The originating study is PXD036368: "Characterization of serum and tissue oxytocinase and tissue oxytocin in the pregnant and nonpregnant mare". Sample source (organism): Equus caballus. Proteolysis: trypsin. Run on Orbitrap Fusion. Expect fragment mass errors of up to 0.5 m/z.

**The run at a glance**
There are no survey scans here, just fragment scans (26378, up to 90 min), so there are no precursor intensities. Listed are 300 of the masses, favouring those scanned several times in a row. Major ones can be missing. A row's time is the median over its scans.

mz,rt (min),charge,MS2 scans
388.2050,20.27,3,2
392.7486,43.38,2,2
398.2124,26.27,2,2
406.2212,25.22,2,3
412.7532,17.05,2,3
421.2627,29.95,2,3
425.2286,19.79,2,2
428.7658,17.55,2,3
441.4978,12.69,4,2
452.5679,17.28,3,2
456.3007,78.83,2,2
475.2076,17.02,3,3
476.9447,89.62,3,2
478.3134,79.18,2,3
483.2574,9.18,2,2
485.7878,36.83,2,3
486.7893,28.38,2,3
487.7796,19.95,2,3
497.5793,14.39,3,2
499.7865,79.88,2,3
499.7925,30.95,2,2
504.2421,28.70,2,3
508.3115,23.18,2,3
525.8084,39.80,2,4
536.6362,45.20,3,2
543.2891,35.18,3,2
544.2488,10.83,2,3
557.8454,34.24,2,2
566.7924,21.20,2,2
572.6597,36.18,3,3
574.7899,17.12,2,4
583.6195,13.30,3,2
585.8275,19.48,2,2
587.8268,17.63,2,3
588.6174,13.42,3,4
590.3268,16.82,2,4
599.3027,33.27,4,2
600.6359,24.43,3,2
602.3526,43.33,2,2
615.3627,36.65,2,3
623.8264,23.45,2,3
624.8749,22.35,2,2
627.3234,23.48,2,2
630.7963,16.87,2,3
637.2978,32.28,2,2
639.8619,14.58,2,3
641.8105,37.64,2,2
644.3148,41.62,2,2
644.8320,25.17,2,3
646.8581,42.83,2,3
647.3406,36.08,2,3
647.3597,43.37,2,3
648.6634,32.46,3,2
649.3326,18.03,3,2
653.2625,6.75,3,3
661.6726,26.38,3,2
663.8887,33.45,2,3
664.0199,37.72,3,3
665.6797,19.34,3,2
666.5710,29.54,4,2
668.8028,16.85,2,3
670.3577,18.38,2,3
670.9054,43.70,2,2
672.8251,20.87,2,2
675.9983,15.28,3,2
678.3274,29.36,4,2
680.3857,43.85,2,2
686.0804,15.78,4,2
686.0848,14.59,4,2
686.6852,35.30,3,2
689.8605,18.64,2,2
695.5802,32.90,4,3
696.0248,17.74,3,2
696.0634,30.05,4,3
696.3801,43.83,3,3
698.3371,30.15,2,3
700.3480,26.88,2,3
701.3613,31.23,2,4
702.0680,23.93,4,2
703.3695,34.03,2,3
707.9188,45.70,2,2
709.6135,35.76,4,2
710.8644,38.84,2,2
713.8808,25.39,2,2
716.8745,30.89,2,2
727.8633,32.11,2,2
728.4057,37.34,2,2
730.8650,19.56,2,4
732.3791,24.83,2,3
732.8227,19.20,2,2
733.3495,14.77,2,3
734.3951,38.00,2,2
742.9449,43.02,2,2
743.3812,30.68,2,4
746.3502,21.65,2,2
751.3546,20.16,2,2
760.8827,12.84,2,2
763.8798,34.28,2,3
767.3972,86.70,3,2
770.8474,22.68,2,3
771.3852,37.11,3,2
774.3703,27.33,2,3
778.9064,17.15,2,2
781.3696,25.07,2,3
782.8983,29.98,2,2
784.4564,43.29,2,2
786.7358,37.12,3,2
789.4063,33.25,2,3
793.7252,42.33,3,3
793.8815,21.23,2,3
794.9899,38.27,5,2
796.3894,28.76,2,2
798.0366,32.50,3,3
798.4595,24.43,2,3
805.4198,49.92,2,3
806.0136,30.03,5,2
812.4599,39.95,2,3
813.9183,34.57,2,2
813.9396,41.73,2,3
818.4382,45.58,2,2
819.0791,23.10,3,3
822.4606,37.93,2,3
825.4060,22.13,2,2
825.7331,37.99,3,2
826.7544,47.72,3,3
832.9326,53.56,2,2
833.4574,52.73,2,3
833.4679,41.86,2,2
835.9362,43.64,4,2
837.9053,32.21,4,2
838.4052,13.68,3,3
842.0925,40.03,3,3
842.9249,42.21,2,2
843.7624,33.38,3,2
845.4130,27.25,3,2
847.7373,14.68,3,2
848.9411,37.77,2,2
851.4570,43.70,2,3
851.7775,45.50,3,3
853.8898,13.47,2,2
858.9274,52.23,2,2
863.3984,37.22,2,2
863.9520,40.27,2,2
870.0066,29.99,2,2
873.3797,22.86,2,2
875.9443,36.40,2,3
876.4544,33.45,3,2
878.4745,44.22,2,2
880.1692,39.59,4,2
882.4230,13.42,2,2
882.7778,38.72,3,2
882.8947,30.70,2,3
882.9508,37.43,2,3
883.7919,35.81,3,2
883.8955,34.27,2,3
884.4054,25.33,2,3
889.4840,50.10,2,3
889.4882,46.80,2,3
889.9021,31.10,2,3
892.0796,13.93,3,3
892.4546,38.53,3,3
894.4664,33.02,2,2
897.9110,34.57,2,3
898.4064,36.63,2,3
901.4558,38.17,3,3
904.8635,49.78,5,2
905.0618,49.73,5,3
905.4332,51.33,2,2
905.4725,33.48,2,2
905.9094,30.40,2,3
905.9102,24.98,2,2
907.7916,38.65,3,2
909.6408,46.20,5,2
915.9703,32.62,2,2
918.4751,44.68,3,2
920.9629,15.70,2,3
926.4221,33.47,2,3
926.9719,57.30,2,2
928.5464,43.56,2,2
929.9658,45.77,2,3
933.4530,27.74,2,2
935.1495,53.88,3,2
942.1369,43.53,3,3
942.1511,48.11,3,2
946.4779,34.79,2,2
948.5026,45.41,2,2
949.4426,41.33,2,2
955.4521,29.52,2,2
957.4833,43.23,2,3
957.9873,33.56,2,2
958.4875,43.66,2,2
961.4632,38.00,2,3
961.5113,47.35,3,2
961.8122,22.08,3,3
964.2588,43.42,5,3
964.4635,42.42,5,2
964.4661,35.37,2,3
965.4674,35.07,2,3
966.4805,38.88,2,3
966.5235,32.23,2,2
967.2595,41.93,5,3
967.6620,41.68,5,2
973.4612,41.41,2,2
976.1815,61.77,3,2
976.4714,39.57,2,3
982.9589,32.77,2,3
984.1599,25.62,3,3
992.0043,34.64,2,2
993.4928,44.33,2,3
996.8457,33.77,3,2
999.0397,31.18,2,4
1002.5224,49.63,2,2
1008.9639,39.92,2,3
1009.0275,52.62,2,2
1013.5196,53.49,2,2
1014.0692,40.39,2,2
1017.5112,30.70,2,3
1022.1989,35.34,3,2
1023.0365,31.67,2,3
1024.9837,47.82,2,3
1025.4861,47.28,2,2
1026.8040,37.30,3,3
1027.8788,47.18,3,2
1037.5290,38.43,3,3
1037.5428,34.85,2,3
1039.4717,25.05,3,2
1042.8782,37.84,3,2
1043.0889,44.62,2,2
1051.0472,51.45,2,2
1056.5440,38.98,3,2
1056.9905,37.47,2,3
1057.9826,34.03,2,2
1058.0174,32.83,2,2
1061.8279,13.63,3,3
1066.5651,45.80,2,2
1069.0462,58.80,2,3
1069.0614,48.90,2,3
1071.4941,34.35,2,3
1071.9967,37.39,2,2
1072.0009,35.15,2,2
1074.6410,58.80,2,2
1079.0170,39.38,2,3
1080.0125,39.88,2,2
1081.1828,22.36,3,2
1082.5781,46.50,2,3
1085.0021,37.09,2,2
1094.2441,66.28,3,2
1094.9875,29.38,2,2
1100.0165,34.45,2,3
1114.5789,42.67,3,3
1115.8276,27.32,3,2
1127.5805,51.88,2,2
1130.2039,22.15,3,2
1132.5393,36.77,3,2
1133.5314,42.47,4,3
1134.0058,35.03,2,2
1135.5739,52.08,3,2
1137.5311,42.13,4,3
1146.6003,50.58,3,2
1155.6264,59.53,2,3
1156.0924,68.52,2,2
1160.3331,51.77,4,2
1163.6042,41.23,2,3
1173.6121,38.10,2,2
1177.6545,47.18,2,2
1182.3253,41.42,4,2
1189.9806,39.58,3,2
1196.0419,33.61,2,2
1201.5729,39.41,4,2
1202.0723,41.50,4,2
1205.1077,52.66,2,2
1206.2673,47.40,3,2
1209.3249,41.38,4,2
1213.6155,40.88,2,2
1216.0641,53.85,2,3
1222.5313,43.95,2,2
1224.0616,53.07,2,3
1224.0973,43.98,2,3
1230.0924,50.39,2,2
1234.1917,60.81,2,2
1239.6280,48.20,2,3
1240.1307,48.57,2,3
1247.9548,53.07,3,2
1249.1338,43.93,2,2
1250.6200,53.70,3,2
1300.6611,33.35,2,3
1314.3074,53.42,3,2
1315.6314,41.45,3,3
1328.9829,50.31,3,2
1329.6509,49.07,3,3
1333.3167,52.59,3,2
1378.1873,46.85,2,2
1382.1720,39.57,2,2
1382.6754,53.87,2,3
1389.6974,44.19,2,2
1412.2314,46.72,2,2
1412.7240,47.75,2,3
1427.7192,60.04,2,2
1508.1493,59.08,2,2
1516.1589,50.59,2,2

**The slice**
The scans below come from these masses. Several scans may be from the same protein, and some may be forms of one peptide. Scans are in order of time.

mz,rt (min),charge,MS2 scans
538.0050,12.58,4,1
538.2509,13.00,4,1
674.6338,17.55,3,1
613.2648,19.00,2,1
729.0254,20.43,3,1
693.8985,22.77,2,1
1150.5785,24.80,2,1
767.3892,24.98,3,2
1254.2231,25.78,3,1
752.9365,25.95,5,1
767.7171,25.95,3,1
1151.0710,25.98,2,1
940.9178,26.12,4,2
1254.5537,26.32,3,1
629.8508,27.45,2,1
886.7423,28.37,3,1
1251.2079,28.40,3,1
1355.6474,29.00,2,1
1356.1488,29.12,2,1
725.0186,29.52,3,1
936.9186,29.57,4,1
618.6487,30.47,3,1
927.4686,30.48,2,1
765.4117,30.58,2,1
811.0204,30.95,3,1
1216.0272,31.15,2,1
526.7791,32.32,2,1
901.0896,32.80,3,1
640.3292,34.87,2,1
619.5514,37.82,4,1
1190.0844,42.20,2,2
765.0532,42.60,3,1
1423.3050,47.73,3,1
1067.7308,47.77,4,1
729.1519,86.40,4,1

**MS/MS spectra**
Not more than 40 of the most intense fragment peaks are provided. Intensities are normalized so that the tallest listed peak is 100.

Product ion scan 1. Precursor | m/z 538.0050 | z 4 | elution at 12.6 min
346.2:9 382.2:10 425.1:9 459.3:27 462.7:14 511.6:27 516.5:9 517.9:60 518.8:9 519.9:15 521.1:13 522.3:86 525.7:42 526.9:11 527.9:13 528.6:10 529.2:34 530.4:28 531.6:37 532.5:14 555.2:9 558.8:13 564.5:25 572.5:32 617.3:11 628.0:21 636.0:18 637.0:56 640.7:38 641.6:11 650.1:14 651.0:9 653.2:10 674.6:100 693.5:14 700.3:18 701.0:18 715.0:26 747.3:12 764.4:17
Leading candidate: KDDEEFIESNKM(ox)HAINGR
Confidence: very strong
Protein: Ceruloplasmin (CP, F6PQ46)
Peak assignments:
y(3): 346.2
y(4): 459.3
y(9)++: 529.2
y(10)++: 572.5
b(5): 617.3
y(11)++: 637.0
y(17)+++: 674.6
y(12)++: 693.5
b(6)-NH3: 747.3
b(6): 764.4

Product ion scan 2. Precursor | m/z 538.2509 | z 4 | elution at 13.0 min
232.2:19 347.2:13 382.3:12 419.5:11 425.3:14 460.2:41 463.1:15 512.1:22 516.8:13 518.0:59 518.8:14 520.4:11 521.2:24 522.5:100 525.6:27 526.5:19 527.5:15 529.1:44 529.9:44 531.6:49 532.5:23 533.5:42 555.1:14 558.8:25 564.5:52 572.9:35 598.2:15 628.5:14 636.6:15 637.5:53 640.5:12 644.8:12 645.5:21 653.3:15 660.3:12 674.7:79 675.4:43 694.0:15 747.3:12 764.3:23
Relative to scan 1, this peptide measures about 0.98 Da heavier. The peaks in common include scan 1's b(6), y(9)++, y(10)++, y(12)++ and y(17)+++.
Leading candidate: KDDEEFIESNKM(ox)HAIN(deam)GR
Confidence: very strong
Protein: Ceruloplasmin (CP, F6PQ46)
Peak assignments:
y(2): 232.2
y(3): 347.2
y(4): 460.2
y(9)++: 529.1
y(5): 531.6
y(5) 13C: 532.5
y(10)++: 572.9
y(15)+++: 598.2
y(11)++: 637.5
y(17)+++: 674.7
y(12)++: 694.0
b(6)-NH3: 747.3
b(6): 764.3

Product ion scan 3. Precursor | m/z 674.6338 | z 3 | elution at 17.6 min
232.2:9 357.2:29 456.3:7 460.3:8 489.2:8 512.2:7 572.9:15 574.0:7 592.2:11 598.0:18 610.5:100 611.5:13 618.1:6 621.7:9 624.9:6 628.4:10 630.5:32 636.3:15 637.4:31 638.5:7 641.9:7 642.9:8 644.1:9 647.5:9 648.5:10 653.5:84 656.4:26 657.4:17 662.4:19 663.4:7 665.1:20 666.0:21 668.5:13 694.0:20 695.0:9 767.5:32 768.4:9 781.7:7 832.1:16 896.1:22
Against scan 2, this peptide measures about 128.09 Da lighter. Shared peaks include that scan's y(2), y(4), y(10)++, y(11)++ and y(12)++.
Leading candidate: DDEEFIESNKM(ox)HAIN(deam)GR
Confidence: strong
Protein: Ceruloplasmin (CP, F6PQ46)
Peak assignments:
y(2): 232.2
y(4): 460.3
b(4): 489.2
y(13)+++: 512.2
y(10)++: 572.9
y(15)+++ or b(15)+++: 598.0
b(5)-H2O: 618.1
y(11)-H2O++: 628.4
b(5) or y(16)+++: 636.3
y(11)++: 637.4
y(12)++: 694.0
y(13)++: 767.5
b(13)++: 781.7
y(14)++: 832.1
b(15)++: 896.1

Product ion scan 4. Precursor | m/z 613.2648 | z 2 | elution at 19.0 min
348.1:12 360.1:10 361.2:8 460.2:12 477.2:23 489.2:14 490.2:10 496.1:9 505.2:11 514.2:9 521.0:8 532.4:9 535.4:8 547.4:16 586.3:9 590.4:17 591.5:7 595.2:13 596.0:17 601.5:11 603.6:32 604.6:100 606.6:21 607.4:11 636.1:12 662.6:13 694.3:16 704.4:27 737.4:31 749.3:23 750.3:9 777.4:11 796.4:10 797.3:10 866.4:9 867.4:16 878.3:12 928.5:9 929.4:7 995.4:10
Leading candidate: DDEEFIESNK
Confidence: very strong
Protein: Ceruloplasmin (CP, F6PQ46)
Peak assignments:
y(3): 348.1
b(3): 360.1
y(4): 477.2
b(4): 489.2
y(5): 590.4
y(5) 13C: 591.5
precursor-H2O++: 604.6
b(5): 636.1
y(6): 737.4
b(6): 749.3
b(6) 13C: 750.3
y(7): 866.4
b(7): 878.3
y(8): 995.4

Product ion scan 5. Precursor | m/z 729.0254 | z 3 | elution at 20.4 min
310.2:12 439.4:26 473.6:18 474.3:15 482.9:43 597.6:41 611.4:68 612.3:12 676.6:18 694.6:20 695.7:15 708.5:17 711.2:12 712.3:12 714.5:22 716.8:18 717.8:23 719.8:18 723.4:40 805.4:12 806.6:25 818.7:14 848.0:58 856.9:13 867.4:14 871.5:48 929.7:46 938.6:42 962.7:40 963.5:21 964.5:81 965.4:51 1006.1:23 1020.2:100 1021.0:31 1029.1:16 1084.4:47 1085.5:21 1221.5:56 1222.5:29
Leading candidate: NFASRPYTFHPHGVTYYK
Confidence: very strong
Protein: Ceruloplasmin (CP, F6PQ46)
Peak assignments:
y(2): 310.2
y(8)++: 482.9
b(10)++: 611.4
y(6)-H2O: 712.3
b(12)-NH3++ or b(12)-H2O++: 719.8
precursor-H2O+++: 723.4
y(13)++: 805.4
b(14)++: 806.6
b(15)-H2O++: 848.0
b(15)++: 856.9
y(7): 867.4
b(16)-H2O++: 929.7
b(16)++: 938.6
y(16)++: 962.7
y(8): 964.5
y(8) 13C: 965.4
b(17)++: 1020.2
b(9): 1084.4
b(9) 13C: 1085.5
b(10): 1221.5
b(10) 13C: 1222.5

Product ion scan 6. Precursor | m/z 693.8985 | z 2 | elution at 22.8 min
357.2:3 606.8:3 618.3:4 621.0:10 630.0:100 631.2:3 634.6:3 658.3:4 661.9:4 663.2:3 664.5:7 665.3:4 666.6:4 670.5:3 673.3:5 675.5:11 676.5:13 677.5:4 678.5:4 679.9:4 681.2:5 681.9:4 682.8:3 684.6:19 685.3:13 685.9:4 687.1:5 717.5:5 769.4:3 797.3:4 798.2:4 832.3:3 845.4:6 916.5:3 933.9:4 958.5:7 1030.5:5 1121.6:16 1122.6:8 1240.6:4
Leading candidate: KHYLQVFNPIK
Confidence: very strong
Protein: Ceruloplasmin (CP, F6PQ46)
Peak assignments:
y(3): 357.2
y(5): 618.3
b(10)++: 621.0
y(10)++: 630.0
y(6): 717.5
b(6): 769.4
y(7): 845.4
b(7): 916.5
y(8): 958.5
b(8): 1030.5
y(9): 1121.6
y(9) 13C: 1122.6
b(10): 1240.6

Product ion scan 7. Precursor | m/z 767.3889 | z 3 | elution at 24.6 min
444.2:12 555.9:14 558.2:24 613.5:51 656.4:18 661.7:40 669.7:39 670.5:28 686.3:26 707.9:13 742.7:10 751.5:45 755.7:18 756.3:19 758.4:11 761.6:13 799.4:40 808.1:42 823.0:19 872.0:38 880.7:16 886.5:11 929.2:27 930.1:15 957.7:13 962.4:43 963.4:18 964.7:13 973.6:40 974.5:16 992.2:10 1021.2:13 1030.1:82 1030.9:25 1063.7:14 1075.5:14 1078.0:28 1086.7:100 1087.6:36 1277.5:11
Leading candidate: KLISVDTEHSDIYLQNGPDR
Confidence: very strong
Protein: Ceruloplasmin (CP, F6PQ46)
Peak assignments:
y(4): 444.2
b(10)++: 555.9
y(5): 558.2
b(11)++: 613.5
b(6): 656.4
b(12)++: 669.7
y(6): 686.3
y(12)++: 707.9
b(13)++: 751.5
precursor-H2O+++: 761.6
y(7): 799.4
b(14)++: 808.1
y(14)++: 823.0
b(15)++: 872.0
y(15)++: 880.7
b(8): 886.5
b(16)++: 929.2
b(17)++: 957.7
y(8): 962.4
y(8) 13C: 963.4
y(17)++: 973.6
y(18)++: 1030.1
b(19)++: 1063.7
y(9): 1075.5
y(19)++: 1086.7
y(11): 1277.5

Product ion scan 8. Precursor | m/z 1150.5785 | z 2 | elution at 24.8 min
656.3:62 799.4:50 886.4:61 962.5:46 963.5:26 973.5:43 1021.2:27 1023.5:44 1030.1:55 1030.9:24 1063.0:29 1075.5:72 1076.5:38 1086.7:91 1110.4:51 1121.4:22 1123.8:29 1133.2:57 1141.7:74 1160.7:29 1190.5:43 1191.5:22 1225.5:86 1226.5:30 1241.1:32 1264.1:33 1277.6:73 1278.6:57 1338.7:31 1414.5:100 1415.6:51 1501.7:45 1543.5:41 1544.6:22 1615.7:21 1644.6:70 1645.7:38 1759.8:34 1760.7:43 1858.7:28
The same neutral mass as scan 7, at another charge and at about the same time. Recurring here: scan 7's b(8), y(7), y(8), y(9), y(11), y(17)++, y(18)++ and y(19)++.
Leading candidate: KLISVDTEHSDIYLQNGPDR
Confidence: very strong
Protein: Ceruloplasmin (CP, F6PQ46)
Peak assignments:
b(6): 656.3
y(7): 799.4
b(8): 886.4
y(8): 962.5
y(8) 13C: 963.5
y(17)++: 973.5
y(18)-H2O++: 1021.2
b(9): 1023.5
y(18)++: 1030.1
y(9): 1075.5
y(9) 13C: 1076.5
y(19)++: 1086.7
b(10): 1110.4
precursor-H2O++: 1141.7
y(10): 1190.5
y(10) 13C: 1191.5
b(11): 1225.5
b(11) 13C: 1226.5
y(11): 1277.6
y(11) 13C: 1278.6
b(12): 1338.7
y(12): 1414.5
y(12) 13C: 1415.6
b(13): 1501.7
y(13): 1543.5
y(13) 13C: 1544.6
y(14): 1644.6
y(14) 13C: 1645.7
y(15): 1759.8
y(15) 13C: 1760.7
y(16): 1858.7

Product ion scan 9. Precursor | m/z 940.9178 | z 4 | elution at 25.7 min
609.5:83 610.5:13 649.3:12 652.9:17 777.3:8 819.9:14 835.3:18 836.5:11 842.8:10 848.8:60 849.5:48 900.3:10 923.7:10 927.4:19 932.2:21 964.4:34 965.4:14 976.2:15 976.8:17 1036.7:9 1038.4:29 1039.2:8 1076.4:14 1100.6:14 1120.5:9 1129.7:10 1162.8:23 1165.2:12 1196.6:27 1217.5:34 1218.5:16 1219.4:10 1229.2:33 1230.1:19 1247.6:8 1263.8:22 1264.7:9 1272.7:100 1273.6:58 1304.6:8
Leading candidate: ADDKVYPGEQYTYVM(ox)HASQEQSPGVEDANC(cam)VTR
Confidence: very strong
Protein: Ceruloplasmin (CP, F6PQ46)
Peak assignments:
y(11)++: 609.5
y(5): 649.3
y(12)++: 652.9
b(20)+++: 777.3
b(21)+++: 819.9
y(7): 835.3
b(22)+++: 848.8
b(24)+++: 900.3
y(8): 964.4
y(8) 13C: 965.4
b(26)+++: 976.2
b(18)++: 1036.7
b(28)+++: 1038.4
b(29)+++: 1076.4
b(19)++: 1100.6
y(10): 1120.5
b(30)+++: 1129.7
b(20)++: 1165.2
y(11): 1217.5
y(11) 13C: 1218.5
b(21)++: 1229.2
b(22)++: 1272.7
y(12): 1304.6

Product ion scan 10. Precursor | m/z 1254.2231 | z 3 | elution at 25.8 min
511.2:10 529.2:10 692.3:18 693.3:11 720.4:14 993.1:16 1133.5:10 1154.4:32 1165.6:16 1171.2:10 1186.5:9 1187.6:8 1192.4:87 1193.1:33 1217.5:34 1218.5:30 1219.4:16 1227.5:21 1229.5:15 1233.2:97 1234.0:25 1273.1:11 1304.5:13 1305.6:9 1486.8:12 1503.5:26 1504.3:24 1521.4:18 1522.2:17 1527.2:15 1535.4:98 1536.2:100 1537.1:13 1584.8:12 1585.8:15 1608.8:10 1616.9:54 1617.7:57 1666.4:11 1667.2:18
Leading candidate: ADDKVYPGEQYTYVM(ox)HASQEQSPGVEDANC(cam)VTR
Confidence: strong
Protein: Ceruloplasmin (CP, F6PQ46)
Peak assignments:
b(5)-H2O: 511.2
b(5): 529.2
b(6): 692.3
y(6): 720.4
y(18)++ or b(17)++: 993.1
y(31)+++: 1192.4
y(11): 1217.5
y(11) 13C: 1218.5
y(12): 1304.5
y(12) 13C: 1305.6
y(26)++: 1486.8
b(27)++: 1521.4
y(27)++: 1535.4
y(28)++: 1616.9
y(29)++: 1666.4

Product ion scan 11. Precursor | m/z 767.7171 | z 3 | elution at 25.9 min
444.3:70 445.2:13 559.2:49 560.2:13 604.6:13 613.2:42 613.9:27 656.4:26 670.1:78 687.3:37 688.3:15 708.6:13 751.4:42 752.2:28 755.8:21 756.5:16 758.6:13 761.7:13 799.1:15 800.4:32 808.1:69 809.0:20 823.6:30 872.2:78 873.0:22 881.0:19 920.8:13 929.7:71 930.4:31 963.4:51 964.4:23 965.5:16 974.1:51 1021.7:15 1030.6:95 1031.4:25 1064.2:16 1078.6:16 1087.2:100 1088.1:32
Compared with scan 7, this peptide measures about 0.98 Da heavier. Shared peaks include that scan's b(14)++, b(15)++, b(16)++, b(19)++, y(4), y(15)++, y(17)++ and y(18)++.
Leading candidate: KLISVDTEHSDIYLQN(deam)GPDR
Confidence: very strong
Protein: Ceruloplasmin (CP, F6PQ46)
Peak assignments:
y(4): 444.3
y(4) 13C: 445.2
y(5): 559.2
y(5) 13C: 560.2
b(11)++: 613.2
b(6): 656.4
b(12)++: 670.1
y(6): 687.3
y(6) 13C: 688.3
y(12)++: 708.6
b(13)++: 751.4
precursor-H2O+++: 761.7
b(14)-H2O++: 799.1
y(7): 800.4
b(14)++: 808.1
y(14)++: 823.6
b(15)++: 872.2
y(15)++: 881.0
b(16)++: 929.7
y(8): 963.4
y(8) 13C: 964.4
y(17)++: 974.1
y(18)-H2O++: 1021.7
y(18)++: 1030.6
b(19)++: 1064.2
y(19)++: 1087.2

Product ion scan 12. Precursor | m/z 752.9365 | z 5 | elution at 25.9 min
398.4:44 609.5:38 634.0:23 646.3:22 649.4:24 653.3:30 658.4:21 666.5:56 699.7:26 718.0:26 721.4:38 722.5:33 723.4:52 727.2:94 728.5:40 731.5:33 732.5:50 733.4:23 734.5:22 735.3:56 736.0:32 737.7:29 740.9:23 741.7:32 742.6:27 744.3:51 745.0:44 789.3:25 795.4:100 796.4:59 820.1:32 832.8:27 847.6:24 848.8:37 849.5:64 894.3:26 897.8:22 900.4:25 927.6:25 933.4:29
The same neutral mass as scan 9, at another charge and at about the same time. Recurring here: that scan's b(24)+++, y(5) and y(11)++.
Leading candidate: ADDKVYPGEQYTYVM(ox)HASQEQSPGVEDANC(cam)VTR
Confidence: strong
Protein: Ceruloplasmin (CP, F6PQ46)
Peak assignments:
y(11)++: 609.5
b(11)++: 634.0
y(5): 649.4
b(7): 789.3
b(24)+++: 900.4
b(25)+++: 933.4

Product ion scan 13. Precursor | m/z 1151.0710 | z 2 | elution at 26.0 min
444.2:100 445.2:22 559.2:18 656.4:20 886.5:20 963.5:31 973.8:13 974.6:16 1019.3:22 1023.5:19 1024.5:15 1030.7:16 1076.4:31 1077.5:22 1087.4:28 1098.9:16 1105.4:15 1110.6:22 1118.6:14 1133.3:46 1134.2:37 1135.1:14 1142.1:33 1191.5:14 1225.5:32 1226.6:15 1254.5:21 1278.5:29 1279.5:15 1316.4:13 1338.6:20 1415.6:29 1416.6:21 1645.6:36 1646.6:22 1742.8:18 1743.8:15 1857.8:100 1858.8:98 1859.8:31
The same neutral mass as scan 11, in a different charge state and at about the same time. The peaks in common include scan 11's b(6), y(4), y(5), y(8), y(17)++, y(18)++ and y(19)++.
Leading candidate: KLISVDTEHSDIYLQN(deam)GPDR
Confidence: very strong
Protein: Ceruloplasmin (CP, F6PQ46)
Peak assignments:
y(4): 444.2
y(4) 13C: 445.2
y(5): 559.2
b(6): 656.4
b(8): 886.5
y(8): 963.5
y(17)++: 973.8
b(9): 1023.5
b(9) 13C: 1024.5
y(18)++: 1030.7
y(9): 1076.4
y(9) 13C: 1077.5
y(19)++: 1087.4
b(10): 1110.6
precursor-H2O++: 1142.1
y(10): 1191.5
b(11): 1225.5
b(11) 13C: 1226.6
y(11): 1278.5
y(11) 13C: 1279.5
b(12): 1338.6
y(12): 1415.6
y(12) 13C: 1416.6
y(14): 1645.6
y(14) 13C: 1646.6
b(15): 1742.8
b(15) 13C: 1743.8
b(16): 1857.8
b(16) 13C: 1858.8
y(16): 1859.8

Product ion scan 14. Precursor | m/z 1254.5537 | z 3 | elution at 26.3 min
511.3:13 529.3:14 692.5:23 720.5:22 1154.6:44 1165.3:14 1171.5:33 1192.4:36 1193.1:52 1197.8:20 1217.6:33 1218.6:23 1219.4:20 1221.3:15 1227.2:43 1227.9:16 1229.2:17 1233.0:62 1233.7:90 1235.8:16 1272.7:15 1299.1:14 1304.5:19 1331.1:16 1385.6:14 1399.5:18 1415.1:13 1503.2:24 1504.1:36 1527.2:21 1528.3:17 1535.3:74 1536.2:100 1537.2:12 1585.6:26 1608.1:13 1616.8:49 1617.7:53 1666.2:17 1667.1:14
Leading candidate: ADDKVYP(ox)GEQYTYVMHASQEQSPGVEDANC(cam)VTR picked at isotope +1
Confidence: moderate
Next best: ADDKVYPGEQYTYVM(ox)HASQEQSPGVEDANC(cam)VTR picked at isotope +1 [very weak]
The peaks do not settle the modification site.
Protein: Ceruloplasmin (CP, F6PQ46)
Peak assignments under the best match:
b(5)-H2O: 511.3
b(5): 529.3
b(6) or b(12)++: 692.5
y(6): 720.5
b(20)++: 1165.3
y(31)+++: 1192.4
y(11): 1217.6
y(11) 13C: 1218.6
b(21)++: 1229.2
b(22)++: 1272.7
y(12): 1304.5
y(24)++: 1385.6
b(25)++: 1399.5
y(27)++: 1535.3
y(28)++: 1616.8
y(29)++: 1666.2

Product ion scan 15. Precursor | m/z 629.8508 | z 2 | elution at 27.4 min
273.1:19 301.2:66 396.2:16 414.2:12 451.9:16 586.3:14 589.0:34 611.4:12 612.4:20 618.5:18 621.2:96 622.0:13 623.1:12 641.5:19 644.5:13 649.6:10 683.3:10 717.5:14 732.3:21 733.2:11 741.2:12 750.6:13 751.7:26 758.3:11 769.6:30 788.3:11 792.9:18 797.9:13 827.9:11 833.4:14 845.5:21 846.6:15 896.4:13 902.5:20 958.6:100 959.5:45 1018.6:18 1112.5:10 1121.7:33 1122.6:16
Compared with scan 6, this peptide measures about 128.10 Da lighter. Shared peaks include scan 6's y(5), y(6), y(7), y(8) and y(9). Moved by the same mass: scan 6's b(6) to 641.5 (b(5) here), b(7) to 788.3 (b(6) here), b(8) to 902.5 (b(7) here), b(10) to 1112.5 (b(9) here).
Leading candidate: HYLQVFNPIK
Confidence: very strong
Protein: Ceruloplasmin (CP, F6PQ46)
Peak assignments:
a(2): 273.1
b(2): 301.2
b(3)-H2O: 396.2
b(3): 414.2
b(7)++: 451.9
y(5): 618.5
precursor-H2O++: 621.2
b(5): 641.5
y(6): 717.5
b(6): 788.3
y(7): 845.5
b(7): 902.5
y(8): 958.6
y(8) 13C: 959.5
b(9): 1112.5
y(9): 1121.7
y(9) 13C: 1122.6

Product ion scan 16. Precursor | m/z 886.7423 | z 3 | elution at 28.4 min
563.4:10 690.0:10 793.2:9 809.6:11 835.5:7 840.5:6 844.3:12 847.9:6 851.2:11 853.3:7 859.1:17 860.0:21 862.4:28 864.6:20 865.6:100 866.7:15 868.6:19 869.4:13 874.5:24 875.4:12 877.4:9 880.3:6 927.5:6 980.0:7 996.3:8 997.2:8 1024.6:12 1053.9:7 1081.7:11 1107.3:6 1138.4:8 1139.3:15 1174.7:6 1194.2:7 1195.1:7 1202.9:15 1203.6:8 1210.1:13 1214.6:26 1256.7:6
Leading candidate: M(ox)YSVNGHAFGSLPGLSM(ox)C(cam)AEDRVK
Confidence: strong
Protein: Ceruloplasmin (CP, F6PQ46)
Peak assignments:
y(12)++: 690.0
y(7): 877.4
y(17)++: 927.5
y(18)++: 996.3
y(19)++ or y(8): 1024.6
y(20)++: 1081.7
y(22)++: 1174.7

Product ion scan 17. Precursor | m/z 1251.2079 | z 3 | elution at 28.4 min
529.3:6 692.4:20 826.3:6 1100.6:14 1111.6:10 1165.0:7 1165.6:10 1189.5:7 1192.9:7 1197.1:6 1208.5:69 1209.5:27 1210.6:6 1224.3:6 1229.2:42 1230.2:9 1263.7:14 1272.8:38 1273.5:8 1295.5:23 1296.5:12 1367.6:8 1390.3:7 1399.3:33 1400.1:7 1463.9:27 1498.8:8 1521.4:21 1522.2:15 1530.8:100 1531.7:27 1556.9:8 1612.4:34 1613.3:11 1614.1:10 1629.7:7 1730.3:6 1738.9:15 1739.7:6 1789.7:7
Compared with scan 9, this peptide measures about 9.04 Da lighter. The peaks in common include scan 9's b(19)++, b(20)++, b(21)++ and b(22)++. Moved by the same mass: scan 9's y(7) to 826.3, y(10) to 1111.6, y(11) to 1208.5, y(12) to 1295.5.
Leading candidate: ADDKVYP(ox)GEQYTYVMHASQEQSPGVEDANC(triox)VTR
Confidence: moderate
Next best: ADDKVYPGEQYTYVM(ox)HASQEQSPGVEDANC(triox)VTR [very weak]
The peaks do not settle the modification site.
Protein: Ceruloplasmin (CP, F6PQ46)
Peak assignments under the best match:
b(5): 529.3
b(6): 692.4
y(7): 826.3
b(19)++: 1100.6
y(10): 1111.6
b(20)++: 1165.0
y(31)+++: 1189.5
y(11): 1208.5
y(11) 13C: 1209.5
b(21)++: 1229.2
b(22)-H2O++: 1263.7
b(22)++: 1272.8
y(12): 1295.5
y(12) 13C: 1296.5
b(25)-H2O++: 1390.3
b(25)++: 1399.3
b(26)++: 1463.9
b(27)++: 1521.4
y(27)++: 1530.8
b(28)++: 1556.9
y(28)++: 1612.4
b(31)++: 1738.9
b(32)++: 1789.7

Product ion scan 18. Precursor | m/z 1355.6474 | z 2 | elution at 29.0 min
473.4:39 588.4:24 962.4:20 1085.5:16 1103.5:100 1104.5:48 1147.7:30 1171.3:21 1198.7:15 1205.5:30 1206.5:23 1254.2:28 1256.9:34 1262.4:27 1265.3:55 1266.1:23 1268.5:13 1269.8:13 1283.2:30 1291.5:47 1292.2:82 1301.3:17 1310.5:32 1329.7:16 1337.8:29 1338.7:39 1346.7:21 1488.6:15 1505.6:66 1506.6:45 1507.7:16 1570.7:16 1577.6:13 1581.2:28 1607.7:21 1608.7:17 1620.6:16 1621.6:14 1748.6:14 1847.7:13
Leading candidate: AGLQAFFQVQDC(cam)NKPSSEDDIRGK
Confidence: strong
Protein: Ceruloplasmin (CP, F6PQ46)
Peak assignments:
y(4): 473.4
y(5) or b(6): 588.4
b(9): 962.4
y(10)-H2O: 1085.5
y(10): 1103.5
y(10) 13C: 1104.5
y(20)++: 1171.3
b(11): 1205.5
b(11) 13C: 1206.5
b(22)++: 1254.2
y(22)++: 1291.5
precursor-H2O++: 1346.7
y(13)-NH3: 1488.6
y(13): 1505.6
y(13) 13C: 1506.6
b(14): 1607.7
b(14) 13C: 1608.7
y(14): 1620.6
y(14) 13C: 1621.6
y(15): 1748.6
y(16): 1847.7

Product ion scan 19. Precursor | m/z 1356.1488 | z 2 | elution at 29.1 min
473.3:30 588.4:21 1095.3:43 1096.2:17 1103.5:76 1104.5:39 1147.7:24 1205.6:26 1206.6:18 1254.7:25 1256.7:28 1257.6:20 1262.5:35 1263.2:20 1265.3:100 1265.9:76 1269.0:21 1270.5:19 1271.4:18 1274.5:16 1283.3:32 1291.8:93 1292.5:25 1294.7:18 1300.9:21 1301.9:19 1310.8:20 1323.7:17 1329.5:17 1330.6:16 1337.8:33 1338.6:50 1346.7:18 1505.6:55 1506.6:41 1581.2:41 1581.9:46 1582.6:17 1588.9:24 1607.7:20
Leading candidate: AGLQAFFQVQDC(cam)NKPSSEDDIRGK picked at isotope +1
Confidence: weak
Protein: Ceruloplasmin (CP, F6PQ46), if the peptide is right
Peak assignments:
y(4): 473.3
y(5) or b(6): 588.4
y(10): 1103.5
y(10) 13C: 1104.5
b(11): 1205.6
b(11) 13C: 1206.6
y(22)++: 1291.8
precursor-H2O++: 1346.7
y(13): 1505.6
y(13) 13C: 1506.6
b(14): 1607.7

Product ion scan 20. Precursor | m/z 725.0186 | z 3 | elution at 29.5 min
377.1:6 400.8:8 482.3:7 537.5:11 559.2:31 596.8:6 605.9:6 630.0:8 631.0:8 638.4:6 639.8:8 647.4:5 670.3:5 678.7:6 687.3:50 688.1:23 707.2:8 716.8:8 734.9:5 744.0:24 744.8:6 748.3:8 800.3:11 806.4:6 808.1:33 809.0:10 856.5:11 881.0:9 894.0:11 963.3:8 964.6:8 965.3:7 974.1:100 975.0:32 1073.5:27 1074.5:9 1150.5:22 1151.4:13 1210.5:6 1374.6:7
Leading candidate: LISVDTEHSDIYLQN(deam)GPDR
Confidence: weak
Protein: Ceruloplasmin (CP, F6PQ46), if the peptide is right
Peak assignments:
y(7)++: 400.8
y(8)++: 482.3
y(5): 559.2
b(11)++: 605.9
y(11)-H2O++: 631.0
y(11)++: 639.8
y(6)-NH3: 670.3
y(6): 687.3
b(13)-H2O++: 734.9
b(13)++: 744.0
y(7): 800.3
b(14)++: 808.1
b(15)-H2O++: 856.5
y(15)++: 881.0
b(16)++: 894.0
y(8): 963.3
y(17)++: 974.1
b(11): 1210.5

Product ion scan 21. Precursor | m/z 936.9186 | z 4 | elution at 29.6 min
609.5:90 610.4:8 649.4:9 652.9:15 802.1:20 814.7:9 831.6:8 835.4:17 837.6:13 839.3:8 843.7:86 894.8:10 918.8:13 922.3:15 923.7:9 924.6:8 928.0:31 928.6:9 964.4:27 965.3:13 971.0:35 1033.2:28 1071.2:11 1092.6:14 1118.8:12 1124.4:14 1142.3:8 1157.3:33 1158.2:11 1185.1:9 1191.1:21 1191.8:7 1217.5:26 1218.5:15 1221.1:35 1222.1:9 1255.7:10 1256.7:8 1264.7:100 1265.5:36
Against scan 9, this peptide measures about 16.00 Da lighter. Recurring here: scan 9's y(5), y(7), y(8), y(11), y(11)++ and y(12)++. Moved by the same mass, divided by the ion's charge: scan 9's b(19)++ to 1092.6, b(21)++ to 1221.1, b(21)+++ to 814.7, b(22)++ to 1264.7, b(22)+++ to 843.7.
Leading candidate: ADDKVYPGEQYTYVMHASQEQSPGVEDANC(cam)VTR
Confidence: strong
Protein: Ceruloplasmin (CP, F6PQ46)
Peak assignments:
y(11)++: 609.5
y(5): 649.4
y(12)++: 652.9
b(21)+++: 814.7
y(7): 835.4
b(22)+++: 843.7
b(24)+++: 894.8
b(25)+++: 928.0
y(8): 964.4
y(8) 13C: 965.3
b(26)+++: 971.0
b(19)++: 1092.6
b(30)+++: 1124.4
b(20)++ or b(31)+++: 1157.3
b(32)+++: 1191.1
y(11): 1217.5
y(11) 13C: 1218.5
b(21)++: 1221.1
b(22)-H2O++: 1255.7
b(22)++: 1264.7

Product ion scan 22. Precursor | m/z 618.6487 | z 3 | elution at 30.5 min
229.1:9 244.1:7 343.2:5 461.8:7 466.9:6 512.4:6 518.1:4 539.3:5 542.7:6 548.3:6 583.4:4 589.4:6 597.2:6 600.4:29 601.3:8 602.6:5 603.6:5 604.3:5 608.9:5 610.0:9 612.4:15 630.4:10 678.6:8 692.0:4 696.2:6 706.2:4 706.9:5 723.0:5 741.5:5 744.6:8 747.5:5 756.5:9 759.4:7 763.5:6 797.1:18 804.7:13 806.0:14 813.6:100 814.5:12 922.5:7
Leading candidate: VEPKETFTYEWTVPK
Confidence: very strong
Protein: Ceruloplasmin (CP, F6PQ46)
Peak assignments:
b(2): 229.1
y(2): 244.1
y(3): 343.2
y(7)++: 461.8
b(8)++: 466.9
y(8)++: 512.4
b(9)-H2O++: 539.3
b(9)++: 548.3
b(5): 583.4
y(5): 630.4
b(12)++: 756.5
y(6): 759.4
b(13)-H2O++: 797.1
y(13)-H2O++: 804.7
b(13)++: 806.0
y(13)++: 813.6
y(7): 922.5

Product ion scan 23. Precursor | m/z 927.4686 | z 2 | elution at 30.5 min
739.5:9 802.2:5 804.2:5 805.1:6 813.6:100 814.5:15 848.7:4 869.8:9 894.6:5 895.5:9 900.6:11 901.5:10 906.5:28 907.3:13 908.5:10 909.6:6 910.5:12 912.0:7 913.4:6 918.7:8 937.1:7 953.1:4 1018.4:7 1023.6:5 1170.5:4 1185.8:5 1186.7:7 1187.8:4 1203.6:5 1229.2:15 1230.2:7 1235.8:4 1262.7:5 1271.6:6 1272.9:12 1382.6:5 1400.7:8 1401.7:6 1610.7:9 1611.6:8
Leading candidate: VEPKETFTYEWTVPK
Confidence: strong
Protein: Ceruloplasmin (CP, F6PQ46)
Peak assignments:
y(13)++: 813.6
precursor-H2O++: 918.7
y(8): 1023.6
y(9): 1170.5
y(10): 1271.6
y(11): 1400.7
y(11) 13C: 1401.7
b(13): 1610.7
b(13) 13C: 1611.6

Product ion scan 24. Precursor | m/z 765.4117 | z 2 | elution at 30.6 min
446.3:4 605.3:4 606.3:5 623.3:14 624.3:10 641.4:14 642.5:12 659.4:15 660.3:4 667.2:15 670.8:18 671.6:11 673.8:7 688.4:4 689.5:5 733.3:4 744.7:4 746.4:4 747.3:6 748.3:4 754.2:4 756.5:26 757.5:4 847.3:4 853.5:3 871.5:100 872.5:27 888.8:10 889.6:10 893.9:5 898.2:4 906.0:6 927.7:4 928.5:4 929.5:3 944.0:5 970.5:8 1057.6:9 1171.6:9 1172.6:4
Leading candidate: STGLNSVPSQILEGK
Confidence: very strong
Protein: Integrin alpha-V (FAM171B, A0A5F5PGU3)
Peak assignments:
y(4): 446.3
b(7)-H2O: 641.4
b(7): 659.4
b(7) 13C: 660.3
y(8)-H2O: 853.5
y(8): 871.5
y(8) 13C: 872.5
y(9): 970.5
y(10): 1057.6
y(11): 1171.6
y(11) 13C: 1172.6

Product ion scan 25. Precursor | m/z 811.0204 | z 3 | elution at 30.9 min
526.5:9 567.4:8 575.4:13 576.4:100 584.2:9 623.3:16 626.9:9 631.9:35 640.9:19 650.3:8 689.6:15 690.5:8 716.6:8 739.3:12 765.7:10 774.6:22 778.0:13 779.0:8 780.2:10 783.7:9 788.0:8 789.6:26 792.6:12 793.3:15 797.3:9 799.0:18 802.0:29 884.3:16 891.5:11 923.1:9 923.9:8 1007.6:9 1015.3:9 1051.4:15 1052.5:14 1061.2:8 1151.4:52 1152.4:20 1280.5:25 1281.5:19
Relative to scan 16, this peptide measures about 227.17 Da lighter. Moved by the same mass, divided by the ion's charge: that scan's y(7) to 650.3 (y(5) here), y(12)++ to 576.4 (y(10)++ here), y(22)++ to 1061.2 (y(20)++ here).
Leading candidate: M(ox)YSVNGHAFGSLPGLSM(ox)C(cam)AEDR
Confidence: strong
Protein: Ceruloplasmin (CP, F6PQ46)
Peak assignments:
y(10)-H2O++: 567.4
b(11)-H2O++: 575.4
y(10)++: 576.4
b(11)++: 584.2
b(12)-H2O++: 631.9
b(12)++: 640.9
y(5): 650.3
b(13)++: 689.6
b(15)++: 774.6
y(6)-NH3: 780.2
y(6): 797.3
y(7): 884.3
b(17)++: 891.5
y(20)++: 1061.2
y(10): 1151.4
y(10) 13C: 1152.4
b(12): 1280.5
b(12) 13C: 1281.5

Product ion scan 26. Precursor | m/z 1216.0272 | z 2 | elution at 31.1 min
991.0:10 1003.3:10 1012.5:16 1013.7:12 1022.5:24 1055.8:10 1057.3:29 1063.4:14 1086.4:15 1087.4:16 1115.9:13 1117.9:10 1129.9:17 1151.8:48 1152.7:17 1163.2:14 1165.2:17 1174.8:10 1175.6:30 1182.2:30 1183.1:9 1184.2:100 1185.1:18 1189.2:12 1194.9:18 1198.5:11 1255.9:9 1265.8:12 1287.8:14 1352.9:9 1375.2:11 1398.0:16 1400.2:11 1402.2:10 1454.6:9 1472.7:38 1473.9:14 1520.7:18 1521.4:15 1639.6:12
Leading candidate: M(ox)YSVNGHAFGSLPGLSM(ox)C(cam)AEDR
Confidence: weak
Protein: Ceruloplasmin (CP, F6PQ46), if the peptide is right
Peak assignments:
b(10)-NH3: 1063.4
y(10): 1151.8
y(10) 13C: 1152.7

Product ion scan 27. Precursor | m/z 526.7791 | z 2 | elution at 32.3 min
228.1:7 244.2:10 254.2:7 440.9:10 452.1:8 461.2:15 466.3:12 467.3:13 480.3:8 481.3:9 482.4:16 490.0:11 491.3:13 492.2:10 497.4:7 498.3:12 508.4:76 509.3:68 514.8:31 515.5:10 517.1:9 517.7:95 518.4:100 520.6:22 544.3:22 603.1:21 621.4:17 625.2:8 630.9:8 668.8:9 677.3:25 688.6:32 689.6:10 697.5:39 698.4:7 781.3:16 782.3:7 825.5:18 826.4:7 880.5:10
Leading candidate: LNGFEVFAR
Confidence: very weak
Protein: Integrin alpha-V (FAM171B, A0A5F5PGU3), if the peptide is right
Peak assignments:
precursor-H2O++: 517.7
b(5)-NH3: 544.3
y(5): 621.4
y(7): 825.5
y(7) 13C: 826.4

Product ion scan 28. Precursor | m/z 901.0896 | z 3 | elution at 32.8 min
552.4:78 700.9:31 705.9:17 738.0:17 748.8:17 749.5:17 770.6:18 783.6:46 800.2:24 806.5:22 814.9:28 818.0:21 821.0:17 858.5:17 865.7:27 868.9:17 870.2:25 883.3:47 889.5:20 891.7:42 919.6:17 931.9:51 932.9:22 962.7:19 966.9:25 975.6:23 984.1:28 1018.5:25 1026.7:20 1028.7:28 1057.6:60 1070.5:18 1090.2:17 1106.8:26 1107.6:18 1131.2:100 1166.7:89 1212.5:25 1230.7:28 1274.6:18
Leading candidate: AGLQAFFQVQDC(triox)NKPSSEDDIRGK
Confidence: very weak
Protein: Ceruloplasmin (CP, F6PQ46), if the peptide is right
Peak assignments:
y(10)++: 552.4
y(13)++: 748.8
b(14)++: 800.2
y(14)++: 806.5
y(21)+++: 821.0
y(22)+++: 858.5
y(15)++: 870.2
b(16)++: 891.7
y(8): 919.6
b(9): 962.7
y(17)++: 984.1
y(18)++ or b(19)++: 1057.6
y(19)++: 1131.2
y(20)++: 1166.7
y(21)++: 1230.7

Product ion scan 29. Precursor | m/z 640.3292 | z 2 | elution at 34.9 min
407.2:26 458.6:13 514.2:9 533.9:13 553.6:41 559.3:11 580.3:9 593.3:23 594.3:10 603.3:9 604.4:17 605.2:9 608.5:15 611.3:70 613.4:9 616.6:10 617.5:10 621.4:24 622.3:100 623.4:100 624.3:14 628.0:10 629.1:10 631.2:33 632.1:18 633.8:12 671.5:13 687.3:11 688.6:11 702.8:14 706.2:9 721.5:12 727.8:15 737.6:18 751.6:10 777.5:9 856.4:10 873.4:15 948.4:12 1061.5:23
Leading candidate: AM(ox)LNLQWPYK
Confidence: very strong
Protein: Integrin alpha-V (FAM171B, A0A5F5PGU3)
Peak assignments:
y(3): 407.2
b(5): 559.3
y(4): 593.3
y(4) 13C: 594.3
precursor-H2O++: 631.2
b(6): 687.3
y(5): 721.5
b(7)-NH3: 856.4
b(7): 873.4
y(7): 948.4
y(8): 1061.5

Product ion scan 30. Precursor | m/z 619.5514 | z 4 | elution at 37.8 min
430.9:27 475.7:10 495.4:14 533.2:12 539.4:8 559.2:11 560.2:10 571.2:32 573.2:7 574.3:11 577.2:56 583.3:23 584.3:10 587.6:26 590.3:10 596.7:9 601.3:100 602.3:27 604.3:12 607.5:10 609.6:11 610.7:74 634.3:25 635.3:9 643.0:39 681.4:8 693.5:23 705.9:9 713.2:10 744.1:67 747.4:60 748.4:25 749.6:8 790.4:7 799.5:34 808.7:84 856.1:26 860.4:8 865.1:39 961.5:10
Leading candidate: HYYIGIIETTWNYASDSGEKK
Confidence: strong
Protein: Ceruloplasmin (CP, F6PQ46)
Peak assignments:
b(7)++: 430.9
b(8)++: 495.4
y(14)+++: 539.4
b(4)-H2O: 559.2
b(4): 577.2
b(10)++: 596.7
b(5): 634.3
b(5) 13C: 635.3
y(11)++: 643.0
y(12)++: 693.5
y(13)++: 744.1
b(6): 747.4
b(6) 13C: 748.4
y(14)++: 808.7
b(7): 860.4
y(15)++: 865.1
a(8): 961.5

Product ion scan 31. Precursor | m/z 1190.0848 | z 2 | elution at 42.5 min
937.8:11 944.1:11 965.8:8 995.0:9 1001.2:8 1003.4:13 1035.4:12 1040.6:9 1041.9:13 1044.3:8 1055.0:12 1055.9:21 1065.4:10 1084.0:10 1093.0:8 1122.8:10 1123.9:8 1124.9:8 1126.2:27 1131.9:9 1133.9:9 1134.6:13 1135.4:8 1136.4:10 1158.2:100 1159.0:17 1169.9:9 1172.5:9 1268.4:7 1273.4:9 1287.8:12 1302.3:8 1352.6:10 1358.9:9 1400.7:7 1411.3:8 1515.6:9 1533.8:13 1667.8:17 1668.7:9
Leading candidate: M(ox)YYSAVDPTKDIFTGLIGPM(ox)K
Confidence: strong
Protein: Ceruloplasmin (CP, F6PQ46)
Peak assignments:
b(9): 1044.3
b(10): 1172.5
b(12): 1400.7
y(14): 1533.8

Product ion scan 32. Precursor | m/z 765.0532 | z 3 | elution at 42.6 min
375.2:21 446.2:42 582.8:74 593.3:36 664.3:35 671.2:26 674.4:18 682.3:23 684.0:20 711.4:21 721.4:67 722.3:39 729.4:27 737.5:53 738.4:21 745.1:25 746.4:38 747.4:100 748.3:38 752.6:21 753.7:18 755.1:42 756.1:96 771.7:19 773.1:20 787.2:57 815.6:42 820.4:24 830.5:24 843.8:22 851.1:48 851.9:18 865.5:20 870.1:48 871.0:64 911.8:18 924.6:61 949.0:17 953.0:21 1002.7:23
Leading candidate: GATDIDKNGYPDLLVGAFGVDR
Confidence: strong
Protein: Integrin alpha-V (FAM171B, A0A5F5PGU3)
Peak assignments:
y(4): 446.2
y(5): 593.3
y(6): 664.3
y(13)++: 711.4
y(7): 721.4
y(7) 13C: 722.3
b(14)++: 737.5
y(21)+++: 746.4
b(15)++: 787.2
b(16)++: 815.6
y(8): 820.4
b(17)++: 851.1
b(18)++: 924.6
b(19)++: 953.0
b(20)++: 1002.7

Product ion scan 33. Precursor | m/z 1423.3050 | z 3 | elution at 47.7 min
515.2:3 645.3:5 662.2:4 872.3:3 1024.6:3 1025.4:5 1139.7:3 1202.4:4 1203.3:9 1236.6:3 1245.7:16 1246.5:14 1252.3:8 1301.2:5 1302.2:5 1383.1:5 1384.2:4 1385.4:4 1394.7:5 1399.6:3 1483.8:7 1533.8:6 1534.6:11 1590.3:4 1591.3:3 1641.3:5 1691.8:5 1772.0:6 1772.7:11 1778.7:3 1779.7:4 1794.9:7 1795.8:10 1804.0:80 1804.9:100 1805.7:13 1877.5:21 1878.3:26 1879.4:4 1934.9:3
Leading candidate: DTANLFPQTTLTLSM(ox)QPDTEGTFDVEC(cam)LTTDHYTGGM(ox)K
Confidence: strong
Protein: Ceruloplasmin (CP, F6PQ46)
Peak assignments:
b(5): 515.2
b(6)-NH3: 645.3
b(6): 662.2
y(18)++: 1024.6
y(9): 1025.4
b(11): 1202.4
y(32)+++: 1203.3
y(22)-H2O++: 1236.6
y(22)++: 1245.7
y(24)++: 1383.1
y(12): 1399.6
y(27)++: 1533.8
y(28)++: 1590.3
b(16): 1778.7
b(16) 13C: 1779.7
y(32)-H2O++: 1794.9
y(32)-NH3++: 1795.8
y(32)++: 1804.0
y(33)++: 1877.5

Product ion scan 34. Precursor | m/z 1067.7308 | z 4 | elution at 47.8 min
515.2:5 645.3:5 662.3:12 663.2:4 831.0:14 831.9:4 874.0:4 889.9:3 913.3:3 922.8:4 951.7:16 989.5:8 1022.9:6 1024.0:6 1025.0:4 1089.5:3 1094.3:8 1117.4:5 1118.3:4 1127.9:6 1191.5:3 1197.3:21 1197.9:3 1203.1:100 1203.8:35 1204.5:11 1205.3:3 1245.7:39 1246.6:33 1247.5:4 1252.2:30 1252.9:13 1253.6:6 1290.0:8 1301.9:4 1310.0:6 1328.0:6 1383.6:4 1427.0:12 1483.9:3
The same neutral mass as scan 33, in a different charge state and at about the same time. The peaks in common include that scan's b(5), b(6), y(22)++ and y(32)+++.
Leading candidate: DTANLFPQTTLTLSM(ox)QPDTEGTFDVEC(cam)LTTDHYTGGM(ox)K
Confidence: strong
Protein: Ceruloplasmin (CP, F6PQ46)
Peak assignments:
b(5): 515.2
b(6)-NH3: 645.3
b(6): 662.3
b(6) 13C: 663.2
y(22)+++: 831.0
y(25)+++: 951.7
y(26)+++: 989.5
b(10): 1089.5
y(29)+++: 1094.3
y(21)++: 1197.3
y(32)+++: 1203.1
y(22)++: 1245.7
y(33)+++: 1252.2
y(25)++: 1427.0

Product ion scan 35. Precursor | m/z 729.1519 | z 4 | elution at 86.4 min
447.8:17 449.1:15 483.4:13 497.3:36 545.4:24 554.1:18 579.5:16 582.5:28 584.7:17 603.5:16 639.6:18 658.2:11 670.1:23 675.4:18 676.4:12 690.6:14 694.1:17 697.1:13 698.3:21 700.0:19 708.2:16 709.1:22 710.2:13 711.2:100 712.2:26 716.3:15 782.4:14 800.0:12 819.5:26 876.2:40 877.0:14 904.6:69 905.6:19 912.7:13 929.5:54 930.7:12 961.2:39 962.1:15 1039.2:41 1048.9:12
Leading candidate: KAEEEHLGVLGPQLHADVGDKVAIIFK
Confidence: strong
Protein: Ceruloplasmin (CP, F6PQ46)
Peak assignments:
b(8)++: 447.8
b(9)++: 497.3
b(10)++: 554.1
b(11)++: 582.5
y(16)+++: 584.7
y(6): 690.6
y(16)++: 876.2
y(17)++: 904.6
y(26)+++: 929.5
y(18)++: 961.2
y(20)++: 1039.2
b(20)++: 1048.9

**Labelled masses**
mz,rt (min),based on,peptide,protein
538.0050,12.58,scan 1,KDDEEFIESNKM(ox)HAINGR,Ceruloplasmin (F6PQ46)
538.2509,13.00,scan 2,KDDEEFIESNKM(ox)HAIN(deam)GR,Ceruloplasmin (F6PQ46)
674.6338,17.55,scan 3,DDEEFIESNKM(ox)HAIN(deam)GR,Ceruloplasmin (F6PQ46)
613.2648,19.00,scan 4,DDEEFIESNK,Ceruloplasmin (F6PQ46)
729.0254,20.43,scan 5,NFASRPYTFHPHGVTYYK,Ceruloplasmin (F6PQ46)
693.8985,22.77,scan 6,KHYLQVFNPIK,Ceruloplasmin (F6PQ46)
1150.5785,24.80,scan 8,KLISVDTEHSDIYLQNGPDR,Ceruloplasmin (F6PQ46)
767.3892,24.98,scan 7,KLISVDTEHSDIYLQNGPDR,Ceruloplasmin (F6PQ46)
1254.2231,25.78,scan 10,ADDKVYPGEQYTYVM(ox)HASQEQSPGVEDANC(cam)VTR,Ceruloplasmin (F6PQ46)
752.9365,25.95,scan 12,ADDKVYPGEQYTYVM(ox)HASQEQSPGVEDANC(cam)VTR,Ceruloplasmin (F6PQ46)
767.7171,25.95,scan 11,KLISVDTEHSDIYLQN(deam)GPDR,Ceruloplasmin (F6PQ46)
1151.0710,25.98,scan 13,KLISVDTEHSDIYLQN(deam)GPDR,Ceruloplasmin (F6PQ46)
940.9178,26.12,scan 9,ADDKVYPGEQYTYVM(ox)HASQEQSPGVEDANC(cam)VTR,Ceruloplasmin (F6PQ46)
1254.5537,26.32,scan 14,ADDKVYP(ox)GEQYTYVMHASQEQSPGVEDANC(cam)VTR picked at isotope +1 (site uncertain),Ceruloplasmin (F6PQ46)
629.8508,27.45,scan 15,HYLQVFNPIK,Ceruloplasmin (F6PQ46)
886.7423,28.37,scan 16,M(ox)YSVNGHAFGSLPGLSM(ox)C(cam)AEDRVK,Ceruloplasmin (F6PQ46)
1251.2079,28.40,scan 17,ADDKVYP(ox)GEQYTYVMHASQEQSPGVEDANC(triox)VTR (site uncertain),Ceruloplasmin (F6PQ46)
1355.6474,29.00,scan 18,AGLQAFFQVQDC(cam)NKPSSEDDIRGK,Ceruloplasmin (F6PQ46)
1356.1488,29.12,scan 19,AGLQAFFQVQDC(cam)NKPSSEDDIRGK picked at isotope +1 (uncertain),"Ceruloplasmin (F6PQ46), if the peptide is right"
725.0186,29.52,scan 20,LISVDTEHSDIYLQN(deam)GPDR (only a guess),"Ceruloplasmin (F6PQ46), if the peptide is right"
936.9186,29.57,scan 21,ADDKVYPGEQYTYVMHASQEQSPGVEDANC(cam)VTR,Ceruloplasmin (F6PQ46)
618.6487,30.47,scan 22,VEPKETFTYEWTVPK,Ceruloplasmin (F6PQ46)
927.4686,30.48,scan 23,VEPKETFTYEWTVPK,Ceruloplasmin (F6PQ46)
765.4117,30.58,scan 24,STGLNSVPSQILEGK,FAM171B
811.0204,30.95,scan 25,M(ox)YSVNGHAFGSLPGLSM(ox)C(cam)AEDR,Ceruloplasmin (F6PQ46)
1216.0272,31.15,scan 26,M(ox)YSVNGHAFGSLPGLSM(ox)C(cam)AEDR (uncertain),"Ceruloplasmin (F6PQ46), if the peptide is right"
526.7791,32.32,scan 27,LNGFEVFAR (only a guess),"FAM171B, if the peptide is right"
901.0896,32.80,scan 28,AGLQAFFQVQDC(triox)NKPSSEDDIRGK (only a guess),"Ceruloplasmin (F6PQ46), if the peptide is right"
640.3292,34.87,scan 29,AM(ox)LNLQWPYK,FAM171B
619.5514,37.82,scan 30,HYYIGIIETTWNYASDSGEKK,Ceruloplasmin (F6PQ46)
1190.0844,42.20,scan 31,M(ox)YYSAVDPTKDIFTGLIGPM(ox)K,Ceruloplasmin (F6PQ46)
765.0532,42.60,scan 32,GATDIDKNGYPDLLVGAFGVDR,FAM171B
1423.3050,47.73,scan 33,DTANLFPQTTLTLSM(ox)QPDTEGTFDVEC(cam)LTTDHYTGGM(ox)K,Ceruloplasmin (F6PQ46)
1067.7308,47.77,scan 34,DTANLFPQTTLTLSM(ox)QPDTEGTFDVEC(cam)LTTDHYTGGM(ox)K,Ceruloplasmin (F6PQ46)
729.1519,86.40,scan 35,KAEEEHLGVLGPQLHADVGDKVAIIFK,Ceruloplasmin (F6PQ46)

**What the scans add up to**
- Scans 1, 2, 3, 4, 5, 6, 7, 8, 9, 10, 11, 12, 13, 14, 15, 16, 17, 18, 21, 22, 23, 25, 30, 31, 33, 34 and 35: 16 peptides of Ceruloplasmin (CP, F6PQ46). These scans cover residues 22-61, 110-127, 144-176, 258-281, 345-368, 508-522, 537-557, 672-709, 799-825, 900-910 and 945-962 of its 1066 residues. Scans 19, 20, 26 and 28 may belong here too.
- Scans 24, 29 and 32: 3 peptides of Integrin alpha-V (FAM171B, A0A5F5PGU3). These scans cover residues 374-388, 404-425 and 787-796 of its 1011 residues. Scan 27 may belong here too.